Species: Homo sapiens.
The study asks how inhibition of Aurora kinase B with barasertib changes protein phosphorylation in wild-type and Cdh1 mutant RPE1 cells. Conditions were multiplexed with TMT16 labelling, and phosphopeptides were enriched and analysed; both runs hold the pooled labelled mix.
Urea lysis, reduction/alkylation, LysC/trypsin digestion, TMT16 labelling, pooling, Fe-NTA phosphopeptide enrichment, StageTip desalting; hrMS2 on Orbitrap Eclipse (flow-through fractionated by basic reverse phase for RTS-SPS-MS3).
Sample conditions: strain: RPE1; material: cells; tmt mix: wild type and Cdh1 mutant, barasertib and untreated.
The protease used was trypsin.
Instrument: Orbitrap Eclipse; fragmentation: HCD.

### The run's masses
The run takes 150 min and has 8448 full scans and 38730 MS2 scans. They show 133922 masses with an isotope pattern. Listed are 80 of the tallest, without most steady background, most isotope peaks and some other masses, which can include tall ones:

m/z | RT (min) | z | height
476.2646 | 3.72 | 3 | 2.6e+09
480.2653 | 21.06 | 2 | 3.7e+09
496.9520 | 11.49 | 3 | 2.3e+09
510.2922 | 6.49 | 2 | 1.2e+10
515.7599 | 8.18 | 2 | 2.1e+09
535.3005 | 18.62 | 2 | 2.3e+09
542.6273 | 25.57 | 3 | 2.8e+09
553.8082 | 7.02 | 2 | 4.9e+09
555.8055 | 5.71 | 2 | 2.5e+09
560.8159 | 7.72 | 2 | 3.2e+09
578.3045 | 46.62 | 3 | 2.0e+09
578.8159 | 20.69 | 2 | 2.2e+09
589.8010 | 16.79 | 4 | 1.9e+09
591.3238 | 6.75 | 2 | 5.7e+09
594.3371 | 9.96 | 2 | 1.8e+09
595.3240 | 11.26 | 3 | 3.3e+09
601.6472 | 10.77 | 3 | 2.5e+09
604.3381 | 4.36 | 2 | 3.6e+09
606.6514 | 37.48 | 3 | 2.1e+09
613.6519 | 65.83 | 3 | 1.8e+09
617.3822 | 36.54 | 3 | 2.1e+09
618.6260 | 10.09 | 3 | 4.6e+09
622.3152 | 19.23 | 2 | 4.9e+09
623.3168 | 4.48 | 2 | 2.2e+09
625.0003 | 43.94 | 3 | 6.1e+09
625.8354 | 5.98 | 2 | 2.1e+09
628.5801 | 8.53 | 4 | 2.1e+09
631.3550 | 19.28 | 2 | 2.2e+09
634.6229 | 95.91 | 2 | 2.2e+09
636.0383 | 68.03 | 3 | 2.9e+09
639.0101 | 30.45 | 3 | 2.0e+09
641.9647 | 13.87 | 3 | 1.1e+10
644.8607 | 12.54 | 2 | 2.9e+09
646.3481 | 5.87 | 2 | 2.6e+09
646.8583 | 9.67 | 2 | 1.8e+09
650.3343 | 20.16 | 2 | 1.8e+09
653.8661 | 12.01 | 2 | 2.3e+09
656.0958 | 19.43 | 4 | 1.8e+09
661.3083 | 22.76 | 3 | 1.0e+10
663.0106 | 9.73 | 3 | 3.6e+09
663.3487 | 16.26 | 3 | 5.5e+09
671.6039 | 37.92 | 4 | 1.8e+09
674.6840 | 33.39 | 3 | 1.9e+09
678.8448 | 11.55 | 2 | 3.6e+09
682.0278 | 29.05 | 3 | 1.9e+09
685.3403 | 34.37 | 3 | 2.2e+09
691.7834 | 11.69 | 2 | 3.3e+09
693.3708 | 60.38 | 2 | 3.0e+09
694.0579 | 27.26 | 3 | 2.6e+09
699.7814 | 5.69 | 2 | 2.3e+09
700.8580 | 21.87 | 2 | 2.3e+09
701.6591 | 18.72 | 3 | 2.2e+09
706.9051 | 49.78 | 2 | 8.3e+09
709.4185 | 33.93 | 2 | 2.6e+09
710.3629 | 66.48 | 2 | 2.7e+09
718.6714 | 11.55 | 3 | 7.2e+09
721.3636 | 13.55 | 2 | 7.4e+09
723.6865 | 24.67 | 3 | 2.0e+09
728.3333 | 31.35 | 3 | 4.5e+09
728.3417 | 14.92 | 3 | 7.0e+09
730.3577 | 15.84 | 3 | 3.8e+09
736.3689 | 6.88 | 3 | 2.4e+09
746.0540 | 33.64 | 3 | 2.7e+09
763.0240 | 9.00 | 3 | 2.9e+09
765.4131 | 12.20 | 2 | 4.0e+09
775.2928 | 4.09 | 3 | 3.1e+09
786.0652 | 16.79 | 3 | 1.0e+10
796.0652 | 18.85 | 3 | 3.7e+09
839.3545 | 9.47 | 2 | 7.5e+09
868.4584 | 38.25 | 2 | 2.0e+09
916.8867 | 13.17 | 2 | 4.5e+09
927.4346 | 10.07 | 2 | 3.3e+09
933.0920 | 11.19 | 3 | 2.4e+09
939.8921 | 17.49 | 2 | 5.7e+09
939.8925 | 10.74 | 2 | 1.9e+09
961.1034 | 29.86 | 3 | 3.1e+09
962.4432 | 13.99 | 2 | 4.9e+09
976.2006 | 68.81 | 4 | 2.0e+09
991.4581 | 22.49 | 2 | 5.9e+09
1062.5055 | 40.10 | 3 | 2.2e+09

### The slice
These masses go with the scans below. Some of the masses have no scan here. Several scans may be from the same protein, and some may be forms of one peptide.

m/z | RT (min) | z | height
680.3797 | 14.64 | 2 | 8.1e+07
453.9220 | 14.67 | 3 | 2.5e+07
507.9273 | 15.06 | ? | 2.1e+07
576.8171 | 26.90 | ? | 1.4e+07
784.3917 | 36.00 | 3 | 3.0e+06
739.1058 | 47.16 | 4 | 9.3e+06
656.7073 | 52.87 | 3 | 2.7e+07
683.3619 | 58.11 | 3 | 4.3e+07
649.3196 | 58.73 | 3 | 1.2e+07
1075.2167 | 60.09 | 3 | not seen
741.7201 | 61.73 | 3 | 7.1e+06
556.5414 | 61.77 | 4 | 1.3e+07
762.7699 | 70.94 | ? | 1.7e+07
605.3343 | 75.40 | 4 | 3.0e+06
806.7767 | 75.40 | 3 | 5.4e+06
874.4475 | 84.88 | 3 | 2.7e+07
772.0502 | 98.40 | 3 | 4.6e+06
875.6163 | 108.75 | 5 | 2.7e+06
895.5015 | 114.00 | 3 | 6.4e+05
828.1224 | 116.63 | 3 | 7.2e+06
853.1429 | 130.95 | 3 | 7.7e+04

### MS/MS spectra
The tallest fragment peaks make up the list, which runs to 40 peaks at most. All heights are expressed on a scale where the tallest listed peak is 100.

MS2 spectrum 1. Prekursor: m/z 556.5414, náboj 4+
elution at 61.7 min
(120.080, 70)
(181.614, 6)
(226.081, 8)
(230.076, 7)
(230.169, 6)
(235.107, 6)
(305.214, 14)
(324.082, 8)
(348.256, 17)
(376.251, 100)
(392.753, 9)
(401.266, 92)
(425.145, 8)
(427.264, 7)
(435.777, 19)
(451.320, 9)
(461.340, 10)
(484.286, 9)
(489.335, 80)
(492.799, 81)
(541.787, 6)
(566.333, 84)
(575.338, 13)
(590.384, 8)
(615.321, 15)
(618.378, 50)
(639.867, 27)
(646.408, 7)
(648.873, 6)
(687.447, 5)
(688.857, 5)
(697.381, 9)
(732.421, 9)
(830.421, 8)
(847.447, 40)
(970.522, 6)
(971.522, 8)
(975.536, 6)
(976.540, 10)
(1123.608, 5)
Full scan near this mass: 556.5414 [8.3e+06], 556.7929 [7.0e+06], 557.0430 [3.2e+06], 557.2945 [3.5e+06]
Peak annotations: b1+ 376.251; y4++ 401.266; y7-H3PO4++ 566.333; y6-H3PO4++ 492.799; b2+ 489.335; imm(F) 120.080; b3+ 618.378; b5+ 847.447; y8-H3PO4++ 639.867; y5-H3PO4++ 435.777; a1+ 348.256; y7++ 615.321; intact tag 305.214; a2+ 461.340; y9-H3PO4++ 697.381; y1+ 451.320; b4+ 732.421; y4-NH3++ 392.753; b5-NH3+ 830.421; a3+ 590.384; ND internal 230.076; y6++ 541.787; y8++ 688.857; y3-NH3+ 687.447
Best match: (tmtpro)-ALENDFFNS(ph)PPRK(tmtpro) - very high, 99%

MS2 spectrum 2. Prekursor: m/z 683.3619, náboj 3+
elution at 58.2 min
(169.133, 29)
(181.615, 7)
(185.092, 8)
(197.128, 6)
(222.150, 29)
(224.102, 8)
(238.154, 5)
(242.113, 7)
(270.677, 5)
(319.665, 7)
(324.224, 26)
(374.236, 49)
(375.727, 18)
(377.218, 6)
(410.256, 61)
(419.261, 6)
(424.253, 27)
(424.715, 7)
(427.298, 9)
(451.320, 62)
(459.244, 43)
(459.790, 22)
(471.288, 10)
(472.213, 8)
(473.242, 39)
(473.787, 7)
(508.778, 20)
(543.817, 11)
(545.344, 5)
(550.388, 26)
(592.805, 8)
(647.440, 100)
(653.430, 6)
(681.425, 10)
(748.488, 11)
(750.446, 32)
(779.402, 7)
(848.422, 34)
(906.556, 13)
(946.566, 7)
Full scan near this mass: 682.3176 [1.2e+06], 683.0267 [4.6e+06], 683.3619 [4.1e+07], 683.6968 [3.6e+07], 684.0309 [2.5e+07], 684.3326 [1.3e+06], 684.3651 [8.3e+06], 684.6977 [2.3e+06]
Peak annotations: y3+ 647.440; y1+ 451.320; b5-H3PO4+ 848.422; y3++ 324.224; y2+ 550.388; y6+ 906.556; y4+ 748.488; b4-H3PO4+ 681.425; b2-H3PO4+ 471.288; b1+ 472.213; b4+ 779.402
Best match: (tmtpro)-S(ph)PPLS(ph)PVGTTPVK(tmtpro) - very high, 99%

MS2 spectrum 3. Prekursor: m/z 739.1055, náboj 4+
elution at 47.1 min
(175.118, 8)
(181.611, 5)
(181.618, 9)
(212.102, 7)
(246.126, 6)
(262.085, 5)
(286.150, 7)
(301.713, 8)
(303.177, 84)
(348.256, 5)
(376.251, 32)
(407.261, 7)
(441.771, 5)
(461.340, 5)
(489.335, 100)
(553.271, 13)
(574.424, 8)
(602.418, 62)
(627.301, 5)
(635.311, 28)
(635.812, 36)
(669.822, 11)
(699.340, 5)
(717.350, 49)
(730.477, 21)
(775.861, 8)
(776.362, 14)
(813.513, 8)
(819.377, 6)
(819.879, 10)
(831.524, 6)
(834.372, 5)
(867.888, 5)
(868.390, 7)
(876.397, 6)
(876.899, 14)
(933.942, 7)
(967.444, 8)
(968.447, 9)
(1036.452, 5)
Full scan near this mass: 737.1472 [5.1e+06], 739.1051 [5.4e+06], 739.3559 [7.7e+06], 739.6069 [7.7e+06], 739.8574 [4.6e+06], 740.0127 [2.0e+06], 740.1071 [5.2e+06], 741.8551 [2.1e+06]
Peak annotations: b2+ 489.335; y2+ 303.177; b3+ 602.418; y6+ 717.350; y11++ M+1 635.812; b1+ 376.251; y11++ 635.311; b4+ 730.477; y14-H3PO4++ M+1 776.362; PPRSD internal 553.271; y12-H3PO4++ 669.822; y15-H3PO4++ M+1 819.879; y14-H3PO4++ 775.861; y1+ 175.118; a3+ 574.424; b5-H2O+ 813.513; y2-NH3+ 286.150; b5+ 831.524; y15-H3PO4++ 819.377; y16-H3PO4++ 876.397; TC(cam) internal 262.085; a2+ 461.340; a1+ 348.256; y6-H2O+ 699.340
Best match: (tmtpro)-ALIQTC(cam)LNSPDS(ph)PPRSDPTTDQR - very high, 98%

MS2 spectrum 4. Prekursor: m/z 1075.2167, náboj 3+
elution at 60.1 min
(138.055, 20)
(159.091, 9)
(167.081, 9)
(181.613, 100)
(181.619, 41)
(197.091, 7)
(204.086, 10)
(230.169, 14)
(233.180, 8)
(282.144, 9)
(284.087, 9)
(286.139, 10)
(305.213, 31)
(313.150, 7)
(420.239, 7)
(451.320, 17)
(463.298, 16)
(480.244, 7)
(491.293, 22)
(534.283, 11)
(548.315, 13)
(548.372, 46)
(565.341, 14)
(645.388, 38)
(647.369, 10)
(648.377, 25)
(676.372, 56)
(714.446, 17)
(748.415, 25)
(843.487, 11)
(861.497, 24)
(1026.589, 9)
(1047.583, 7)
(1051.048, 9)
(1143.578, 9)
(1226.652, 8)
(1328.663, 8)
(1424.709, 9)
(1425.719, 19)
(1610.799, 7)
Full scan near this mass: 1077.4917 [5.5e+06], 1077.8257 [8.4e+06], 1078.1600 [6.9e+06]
Peak annotations: none
Best match: no reliable match

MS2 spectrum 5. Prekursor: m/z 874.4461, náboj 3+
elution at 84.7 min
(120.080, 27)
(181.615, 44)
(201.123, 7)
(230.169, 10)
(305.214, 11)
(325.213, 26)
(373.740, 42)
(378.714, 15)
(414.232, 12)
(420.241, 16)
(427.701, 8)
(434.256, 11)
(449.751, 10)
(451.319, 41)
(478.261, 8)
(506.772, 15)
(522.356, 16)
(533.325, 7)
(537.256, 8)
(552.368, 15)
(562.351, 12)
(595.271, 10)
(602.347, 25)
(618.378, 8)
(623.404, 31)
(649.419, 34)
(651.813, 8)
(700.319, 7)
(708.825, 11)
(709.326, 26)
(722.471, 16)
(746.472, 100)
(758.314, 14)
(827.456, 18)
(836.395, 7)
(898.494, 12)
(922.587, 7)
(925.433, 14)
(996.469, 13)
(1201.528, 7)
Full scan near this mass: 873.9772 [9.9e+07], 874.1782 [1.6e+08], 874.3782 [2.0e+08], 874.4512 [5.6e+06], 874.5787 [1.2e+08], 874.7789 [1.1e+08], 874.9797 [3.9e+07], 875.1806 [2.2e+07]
Peak annotations: y4+ 746.472; y4++ 373.740; y1+ 451.319; y3+ 649.419; imm(F) 120.080; y3++ 325.213; b3-H3PO4+ 602.347; b6-H3PO4+ 827.456; b1+ 420.241; y2+ 552.368; b6+ 925.433; b7+ 996.469; b7-H3PO4+ 898.494; intact tag 305.214; b2+ 533.325; b3+ 700.319
Best match: (tmtpro)-DIS(ph)PGAAGGAEDGFFVPPTK(tmtpro) - high, 90%

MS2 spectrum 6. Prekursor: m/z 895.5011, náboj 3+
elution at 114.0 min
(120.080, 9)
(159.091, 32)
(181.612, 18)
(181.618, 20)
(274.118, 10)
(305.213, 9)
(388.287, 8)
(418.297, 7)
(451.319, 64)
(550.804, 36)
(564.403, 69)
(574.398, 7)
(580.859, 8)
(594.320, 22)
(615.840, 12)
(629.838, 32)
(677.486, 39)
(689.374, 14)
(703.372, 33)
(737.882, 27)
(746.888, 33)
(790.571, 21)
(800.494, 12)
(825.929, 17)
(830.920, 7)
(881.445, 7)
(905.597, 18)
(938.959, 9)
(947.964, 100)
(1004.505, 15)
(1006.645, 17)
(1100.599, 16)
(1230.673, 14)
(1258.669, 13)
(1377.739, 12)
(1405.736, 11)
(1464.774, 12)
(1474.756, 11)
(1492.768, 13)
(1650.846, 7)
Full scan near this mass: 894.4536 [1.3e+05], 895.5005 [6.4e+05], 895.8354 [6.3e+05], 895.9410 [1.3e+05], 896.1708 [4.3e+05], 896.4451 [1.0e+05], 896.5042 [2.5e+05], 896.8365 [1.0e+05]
Peak annotations: none
Best match: not identified

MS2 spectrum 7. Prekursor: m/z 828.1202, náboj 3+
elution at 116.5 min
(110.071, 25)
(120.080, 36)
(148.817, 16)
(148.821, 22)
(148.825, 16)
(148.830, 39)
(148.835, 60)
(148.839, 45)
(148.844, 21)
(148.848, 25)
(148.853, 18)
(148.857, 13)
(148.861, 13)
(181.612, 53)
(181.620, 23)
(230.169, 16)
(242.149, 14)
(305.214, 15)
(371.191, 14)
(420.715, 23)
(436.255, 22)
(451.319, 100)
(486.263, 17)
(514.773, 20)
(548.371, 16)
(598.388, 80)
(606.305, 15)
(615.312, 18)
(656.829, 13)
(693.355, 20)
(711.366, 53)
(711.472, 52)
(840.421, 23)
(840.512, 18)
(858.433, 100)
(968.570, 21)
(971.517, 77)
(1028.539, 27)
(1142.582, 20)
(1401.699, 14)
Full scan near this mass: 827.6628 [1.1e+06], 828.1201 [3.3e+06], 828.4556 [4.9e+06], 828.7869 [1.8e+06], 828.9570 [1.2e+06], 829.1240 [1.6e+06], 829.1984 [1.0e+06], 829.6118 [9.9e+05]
Peak annotations: y1+ 451.319; b5+ 858.433; y2+ 598.388; b6+ 971.517; b4+ 711.366; y3+ 711.472; imm(F) 120.080; b7+ 1028.539; b5-H2O+ 840.421; b1+ 436.255; y5+ 968.570; b4-H2O+ 693.355; b8+ 1142.582; y4+ 840.512; intact tag 305.214; b11+ 1401.699; IQ internal 242.149; IQE internal 371.191
Best match: (tmtpro)-MSSTFIGNSTAIQELFK(tmtpro) - high, 95%

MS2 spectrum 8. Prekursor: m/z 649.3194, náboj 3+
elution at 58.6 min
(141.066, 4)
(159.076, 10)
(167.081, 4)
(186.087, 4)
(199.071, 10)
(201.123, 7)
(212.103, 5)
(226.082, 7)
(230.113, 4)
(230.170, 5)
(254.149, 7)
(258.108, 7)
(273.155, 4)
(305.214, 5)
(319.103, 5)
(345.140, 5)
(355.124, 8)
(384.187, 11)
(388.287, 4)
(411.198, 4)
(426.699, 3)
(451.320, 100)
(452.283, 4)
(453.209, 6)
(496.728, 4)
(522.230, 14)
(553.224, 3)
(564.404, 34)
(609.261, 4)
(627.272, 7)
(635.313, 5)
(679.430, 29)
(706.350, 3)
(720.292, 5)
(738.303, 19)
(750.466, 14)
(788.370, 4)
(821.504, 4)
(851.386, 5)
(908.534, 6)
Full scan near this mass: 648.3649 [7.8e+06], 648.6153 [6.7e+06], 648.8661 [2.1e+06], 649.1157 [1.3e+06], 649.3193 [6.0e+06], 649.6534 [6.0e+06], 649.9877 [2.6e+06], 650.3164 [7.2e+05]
Peak annotations: y1+ 451.320; y2+ 564.404; y3+ 679.430; y4+ 750.466; PTGQ internal 384.187; TG internal 159.076; b2-H2O+ 199.071; AAD internal 258.108; y6+ 908.534; SAAD internal 345.140; intact tag 305.214; ASA-H2O internal 212.103; GQ internal 186.087; ASA internal 230.113; TG-H2O internal 141.066; y5+ 821.504
Best match: (ac)-SSSS(ph)PTGQIASAADIK(tmtpro) - low, 50%; alternatively (ac)-SS(ph)SSPTGQIASAADIK(tmtpro) - very low, 15%; alternatively (ac)-SSSSPT(ph)GQIASAADIK(tmtpro) - very low, 10%; alternatively (ac)-S(ph)SSSPTGQIASAADIK(tmtpro) - very low, 10%

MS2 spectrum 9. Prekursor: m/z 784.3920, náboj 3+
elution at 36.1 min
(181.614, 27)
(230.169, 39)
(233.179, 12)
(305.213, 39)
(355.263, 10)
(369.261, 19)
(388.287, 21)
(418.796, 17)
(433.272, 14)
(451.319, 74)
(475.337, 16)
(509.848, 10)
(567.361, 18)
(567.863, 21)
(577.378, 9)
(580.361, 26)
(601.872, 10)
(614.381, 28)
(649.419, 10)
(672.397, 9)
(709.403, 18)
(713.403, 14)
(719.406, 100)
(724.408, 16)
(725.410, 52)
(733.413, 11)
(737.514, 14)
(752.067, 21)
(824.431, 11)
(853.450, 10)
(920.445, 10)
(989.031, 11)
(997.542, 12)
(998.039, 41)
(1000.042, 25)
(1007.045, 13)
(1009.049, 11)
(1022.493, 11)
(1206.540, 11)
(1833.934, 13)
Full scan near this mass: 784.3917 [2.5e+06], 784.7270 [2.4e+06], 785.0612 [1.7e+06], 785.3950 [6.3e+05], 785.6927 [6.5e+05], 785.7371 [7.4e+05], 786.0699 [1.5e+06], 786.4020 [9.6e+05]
Peak annotations: y1+ 451.319; intact tag 305.213; y2+ 580.361; b5-H3PO4++ M+1 567.863; b1++ 369.261; b5-H3PO4++ 567.361; y3+ 709.403; b2++ 418.796; b3++ 475.337; b1+ 737.514; y4+ 824.431; y6-H3PO4+ 1022.493; b4-H3PO4++ 509.848
Best match: (tmtpro)-K(tmtpro)VLS(ph)DS(ph)EDEEK(tmtpro) - very high, 99%

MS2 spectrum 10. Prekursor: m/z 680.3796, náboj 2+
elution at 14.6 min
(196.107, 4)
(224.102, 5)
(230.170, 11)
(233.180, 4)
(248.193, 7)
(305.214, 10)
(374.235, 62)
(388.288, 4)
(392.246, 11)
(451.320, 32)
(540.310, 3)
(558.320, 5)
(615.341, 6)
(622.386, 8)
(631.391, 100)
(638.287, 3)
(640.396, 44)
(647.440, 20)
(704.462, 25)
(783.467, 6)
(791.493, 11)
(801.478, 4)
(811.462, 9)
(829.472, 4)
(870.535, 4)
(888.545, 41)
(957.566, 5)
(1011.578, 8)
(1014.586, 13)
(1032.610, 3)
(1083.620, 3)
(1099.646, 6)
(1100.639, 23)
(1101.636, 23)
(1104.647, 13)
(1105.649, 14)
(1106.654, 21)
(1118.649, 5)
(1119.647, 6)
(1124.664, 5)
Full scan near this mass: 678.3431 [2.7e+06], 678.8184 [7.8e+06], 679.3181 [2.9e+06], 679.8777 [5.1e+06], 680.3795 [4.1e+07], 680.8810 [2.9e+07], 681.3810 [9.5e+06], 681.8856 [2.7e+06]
Peak annotations: prec-H3PO4++ 631.391; y6+ 888.545; y1+ 451.320; y4+ 704.462; y3+ 647.440; y5+ 791.493; intact tag 305.214; b6-H3PO4+ 811.462; b4-H3PO4+ 615.341; b3-H3PO4+ 558.320; y6-H2O+ 870.535; b3-H2O+ 638.287
Best match: (tmtpro)-S(ph)PSGPVK(tmtpro) - very high, 99%

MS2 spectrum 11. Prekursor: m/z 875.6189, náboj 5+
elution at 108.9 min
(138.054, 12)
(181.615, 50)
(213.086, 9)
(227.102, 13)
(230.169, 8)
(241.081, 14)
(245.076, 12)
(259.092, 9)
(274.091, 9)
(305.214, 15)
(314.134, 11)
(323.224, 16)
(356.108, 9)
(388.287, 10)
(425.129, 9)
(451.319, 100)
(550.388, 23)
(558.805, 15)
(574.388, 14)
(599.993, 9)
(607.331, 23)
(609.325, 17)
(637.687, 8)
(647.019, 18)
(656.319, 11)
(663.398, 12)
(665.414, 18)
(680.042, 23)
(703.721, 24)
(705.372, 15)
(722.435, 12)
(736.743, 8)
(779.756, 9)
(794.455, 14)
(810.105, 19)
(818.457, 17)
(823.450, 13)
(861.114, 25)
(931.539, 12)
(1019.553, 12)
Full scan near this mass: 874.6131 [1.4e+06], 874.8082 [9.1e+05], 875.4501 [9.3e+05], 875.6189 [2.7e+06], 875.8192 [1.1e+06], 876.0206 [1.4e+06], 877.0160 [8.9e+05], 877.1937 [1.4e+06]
Peak annotations: y1+ 451.319; y9-H3PO4++ 607.331; b5+ 818.457; intact tag 305.214; b4+ 705.372; y8-H3PO4++ 558.805; y4+ 722.435; y7-H3PO4+ 1019.553; b6+ 931.539; y9++ 656.319
Best match: (tmtpro)-EAEALLQSMGLTPES(ph)PIVFSEYWVPPPMS(ph)PSSK(tmtpro) picked at isotope +1 - very low, 25%; alternatively (tmtpro)-EAEALLQS(ph)MGLTPESPIVFSEYWVPPPMS(ph)PSSK(tmtpro) picked at isotope +1 - very low, 15%; alternatively (tmtpro)-EAEALLQ(deam)SMGLTPES(ph)PIVFSEYWVPPPMS(ph)PSSK(tmtpro) - very low, 15%; alternatively (tmtpro)-EAEALLQSMGLT(ph)PESPIVFSEYWVPPPMS(ph)PSSK(tmtpro) picked at isotope +1 - very low, 15%

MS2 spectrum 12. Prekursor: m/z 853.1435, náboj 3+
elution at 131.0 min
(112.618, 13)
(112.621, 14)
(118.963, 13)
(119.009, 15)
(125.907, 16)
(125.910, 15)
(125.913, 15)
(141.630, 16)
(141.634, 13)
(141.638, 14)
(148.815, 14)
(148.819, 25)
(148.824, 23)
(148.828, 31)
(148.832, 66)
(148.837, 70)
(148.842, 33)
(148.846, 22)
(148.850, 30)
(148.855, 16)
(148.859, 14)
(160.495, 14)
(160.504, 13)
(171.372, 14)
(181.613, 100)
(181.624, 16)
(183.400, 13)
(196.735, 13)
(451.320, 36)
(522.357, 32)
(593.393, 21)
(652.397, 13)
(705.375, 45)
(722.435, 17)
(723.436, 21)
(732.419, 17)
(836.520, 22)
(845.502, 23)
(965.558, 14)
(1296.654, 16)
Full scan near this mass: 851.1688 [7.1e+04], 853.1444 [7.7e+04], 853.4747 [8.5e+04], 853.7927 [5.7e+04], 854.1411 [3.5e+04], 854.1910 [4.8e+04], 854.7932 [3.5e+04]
Peak annotations: y1+ 451.320; y2+ 522.357; b5+ 836.520; y3+ 593.393; b4+ 723.436; y4+ 722.435; b9+ 1296.654; b6+ 965.558; b3+ 652.397
Best match: (tmtpro)-FSLALEC(cam)GNIEIALEAAK(tmtpro) - very high, 99%

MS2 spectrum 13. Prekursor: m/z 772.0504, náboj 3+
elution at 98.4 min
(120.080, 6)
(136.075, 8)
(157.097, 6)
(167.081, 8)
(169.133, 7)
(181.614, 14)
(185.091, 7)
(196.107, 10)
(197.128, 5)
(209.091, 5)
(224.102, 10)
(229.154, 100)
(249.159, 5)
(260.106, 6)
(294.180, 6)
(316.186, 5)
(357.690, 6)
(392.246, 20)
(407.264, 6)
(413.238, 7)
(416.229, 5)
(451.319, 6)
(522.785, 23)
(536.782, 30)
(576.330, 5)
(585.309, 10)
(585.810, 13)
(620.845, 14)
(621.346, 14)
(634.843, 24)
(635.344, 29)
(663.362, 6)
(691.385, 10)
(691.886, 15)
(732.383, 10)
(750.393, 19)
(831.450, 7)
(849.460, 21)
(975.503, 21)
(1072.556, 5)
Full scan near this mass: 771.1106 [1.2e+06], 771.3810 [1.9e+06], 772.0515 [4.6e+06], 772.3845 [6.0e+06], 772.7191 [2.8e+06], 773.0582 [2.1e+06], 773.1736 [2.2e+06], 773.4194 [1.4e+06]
Peak annotations: y2+ 229.154; b6+ 849.460; b8-H3PO4+ 975.503; b1+ 392.246; b5+ 750.393; b5-H2O+ 732.383; PS-H2O internal 167.081; imm(Y) 136.075; PS internal 185.091; y4+ 413.238; b6-H2O+ 831.450; PV-CO internal 169.133; PPV internal 294.180; MQ internal 260.106; b4+ 663.362; VG internal 157.097; PPVL internal 407.264; b3+ 576.330; y3+ 316.186; b9-H3PO4+ 1072.556; PV internal 197.128
Best match: (tmtpro)-SPSSSVGS(ph)PPVLYMQPSPL - very high, 99%

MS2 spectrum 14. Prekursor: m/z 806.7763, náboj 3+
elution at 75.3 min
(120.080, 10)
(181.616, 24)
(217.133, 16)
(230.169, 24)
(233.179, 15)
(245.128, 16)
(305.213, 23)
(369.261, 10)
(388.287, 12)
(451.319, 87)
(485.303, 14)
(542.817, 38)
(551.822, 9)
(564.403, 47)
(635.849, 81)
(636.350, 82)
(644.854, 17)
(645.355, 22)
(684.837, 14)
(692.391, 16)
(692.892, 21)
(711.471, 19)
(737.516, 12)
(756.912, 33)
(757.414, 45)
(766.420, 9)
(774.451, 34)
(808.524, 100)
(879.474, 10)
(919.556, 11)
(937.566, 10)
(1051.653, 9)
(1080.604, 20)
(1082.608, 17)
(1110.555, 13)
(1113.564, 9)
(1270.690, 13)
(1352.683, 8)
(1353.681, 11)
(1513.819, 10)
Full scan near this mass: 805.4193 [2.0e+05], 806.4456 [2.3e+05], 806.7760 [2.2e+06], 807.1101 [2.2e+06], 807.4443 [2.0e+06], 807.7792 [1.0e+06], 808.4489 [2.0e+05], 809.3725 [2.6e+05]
Peak annotations: y4+ 808.524; y1+ 451.319; b6-H3PO4++ M+1 636.350; b6-H3PO4++ 635.849; y2+ 564.403; b8-H3PO4++ M+1 757.414; b4-H3PO4++ 542.817; b8-H3PO4++ 756.912; intact tag 305.213; b7-H3PO4++ M+1 692.892; y3+ 711.471; b7-H3PO4++ 692.391; PF-CO internal 217.133; PF internal 245.128; b6++ 684.837; b3-H3PO4++ 485.303; b6-H3PO4+ 1270.690; b1+ 737.516; y5-H2O+ 919.556; b1++ 369.261; y5+ 937.566; imm(F) 120.080
Best match: (tmtpro)-K(tmtpro)YS(ph)DADIEPFLK(tmtpro) - very high, 99%

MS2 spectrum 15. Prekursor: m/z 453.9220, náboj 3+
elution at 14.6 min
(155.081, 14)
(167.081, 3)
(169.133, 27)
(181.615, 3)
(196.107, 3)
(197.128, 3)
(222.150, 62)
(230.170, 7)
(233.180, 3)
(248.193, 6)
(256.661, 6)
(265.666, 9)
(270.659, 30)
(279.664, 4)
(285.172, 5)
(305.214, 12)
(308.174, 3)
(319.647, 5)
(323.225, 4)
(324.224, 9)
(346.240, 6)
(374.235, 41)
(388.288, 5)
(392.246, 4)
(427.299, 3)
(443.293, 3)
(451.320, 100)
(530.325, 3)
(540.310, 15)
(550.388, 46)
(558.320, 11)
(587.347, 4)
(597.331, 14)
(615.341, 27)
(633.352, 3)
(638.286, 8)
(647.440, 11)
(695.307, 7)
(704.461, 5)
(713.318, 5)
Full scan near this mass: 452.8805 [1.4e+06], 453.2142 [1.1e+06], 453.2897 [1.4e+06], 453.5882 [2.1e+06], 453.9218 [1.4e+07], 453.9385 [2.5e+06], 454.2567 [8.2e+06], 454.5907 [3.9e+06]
The same neutral mass as scan 10, in a different charge state and at about the same time. The peaks in common include that scan's y1+, y3+ and y4+.
Peak annotations: y1+ 451.320; y2+ 550.388; PV-CO internal 169.133; b4-H3PO4+ 615.341; GP internal 155.081; intact tag 305.214; y3+ 647.440; b3-H3PO4+ 558.320; y3++ 324.224; b3-H2O+ 638.286; b4-H2O+ 695.307; b4+ 713.318; y4+ 704.461; PV internal 197.128
Best match: (tmtpro)-S(ph)PSGPVK(tmtpro) - high, 95%

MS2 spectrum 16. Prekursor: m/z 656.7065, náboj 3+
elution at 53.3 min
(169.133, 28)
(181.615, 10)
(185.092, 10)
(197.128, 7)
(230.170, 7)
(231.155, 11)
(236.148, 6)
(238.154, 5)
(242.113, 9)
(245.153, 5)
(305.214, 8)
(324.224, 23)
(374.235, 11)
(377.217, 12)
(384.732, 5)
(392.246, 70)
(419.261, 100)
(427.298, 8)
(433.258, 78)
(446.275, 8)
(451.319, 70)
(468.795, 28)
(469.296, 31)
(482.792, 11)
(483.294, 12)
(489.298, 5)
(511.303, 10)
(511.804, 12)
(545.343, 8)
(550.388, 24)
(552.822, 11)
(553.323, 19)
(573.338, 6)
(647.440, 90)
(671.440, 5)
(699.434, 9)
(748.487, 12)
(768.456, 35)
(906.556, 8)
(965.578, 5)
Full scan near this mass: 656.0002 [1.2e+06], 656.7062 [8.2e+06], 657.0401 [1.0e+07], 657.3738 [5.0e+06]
Relative to scan 2, the neutral mass is about 79.97 Da lighter. Shared peaks include scan 2's y1+, y2+, y3+, y3++, y4+ and y6+. Moved by the same mass: scan 2's b1+ to 392.246, b4+ to 699.434.
Peak annotations: y3+ 647.440; b1+ 392.246; y1+ 451.319; b5-H3PO4+ 768.456; PV-CO internal 169.133; y2+ 550.388; y3++ 324.224; y4+ 748.487; b4+ 699.434; intact tag 305.214; y6+ 906.556; PV internal 197.128; b2+ 489.298; a4+ 671.440
Best match: (tmtpro)-SPPLS(ph)PVGTTPVK(tmtpro) - very high, 99%

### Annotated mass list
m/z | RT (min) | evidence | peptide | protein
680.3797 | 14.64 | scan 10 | (tmtpro)-S(ph)PSGPVK(tmtpro) | C2orf49
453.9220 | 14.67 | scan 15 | (tmtpro)-S(ph)PSGPVK(tmtpro) | C2orf49
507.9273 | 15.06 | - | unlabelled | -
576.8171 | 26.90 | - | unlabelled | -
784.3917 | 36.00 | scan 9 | (tmtpro)-K(tmtpro)VLS(ph)DS(ph)EDEEK(tmtpro) | PHIP
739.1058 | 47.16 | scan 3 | (tmtpro)-ALIQTC(cam)LNSPDS(ph)PPRSDPTTDQR | SRF
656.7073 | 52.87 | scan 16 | (tmtpro)-SPPLS(ph)PVGTTPVK(tmtpro) | C2orf49
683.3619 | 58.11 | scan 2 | (tmtpro)-S(ph)PPLS(ph)PVGTTPVK(tmtpro) | C2orf49
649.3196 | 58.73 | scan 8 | (ac)-SSSS(ph)PTGQIASAADIK(tmtpro) (only a guess) | SIX4, if the peptide is right
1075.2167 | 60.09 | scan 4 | unlabelled | -
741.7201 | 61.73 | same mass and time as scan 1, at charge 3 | (tmtpro)-ALENDFFNS(ph)PPRK(tmtpro) | RRN3 (or a close relative)
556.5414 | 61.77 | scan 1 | (tmtpro)-ALENDFFNS(ph)PPRK(tmtpro) | RRN3 (or a close relative)
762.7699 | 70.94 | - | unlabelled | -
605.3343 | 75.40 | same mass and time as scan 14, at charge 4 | (tmtpro)-K(tmtpro)YS(ph)DADIEPFLK(tmtpro) | CKAP5
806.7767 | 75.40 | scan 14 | (tmtpro)-K(tmtpro)YS(ph)DADIEPFLK(tmtpro) | CKAP5
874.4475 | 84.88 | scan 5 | (tmtpro)-DIS(ph)PGAAGGAEDGFFVPPTK(tmtpro) | COPA
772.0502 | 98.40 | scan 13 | (tmtpro)-SPSSSVGS(ph)PPVLYMQPSPL | RRN3
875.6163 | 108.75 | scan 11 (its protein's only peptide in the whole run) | (tmtpro)-EAEALLQSMGLTPES(ph)PIVFSEYWVPPPMS(ph)PSSK(tmtpro) picked at isotope +1 (only a guess) | DYNC1I2, if the peptide is right (rests on one peptide)
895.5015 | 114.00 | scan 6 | unlabelled | -
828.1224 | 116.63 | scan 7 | (tmtpro)-MSSTFIGNSTAIQELFK(tmtpro) | TUBB3
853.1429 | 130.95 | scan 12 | (tmtpro)-FSLALEC(cam)GNIEIALEAAK(tmtpro) | COPA

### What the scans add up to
- Scans 1 and 13: 2 peptides of RNA polymerase I-specific transcription initiation factor RRN3 (RRN3, Q9NYV6). These scans cover residues 36-48 and 633-651 of its 651 residues. 1 of the peptides could also come from a close relative.
- Scans 2, 10, 15 and 16: 2 peptides of Ashwin (C2orf49, Q9BVC5). These scans cover residues 182-201 of its 232 residues.
- Scans 5 and 12: 2 peptides of Coatomer subunit alpha (COPA, P53621). These scans cover residues 649-666 and 893-912 of its 1224 residues.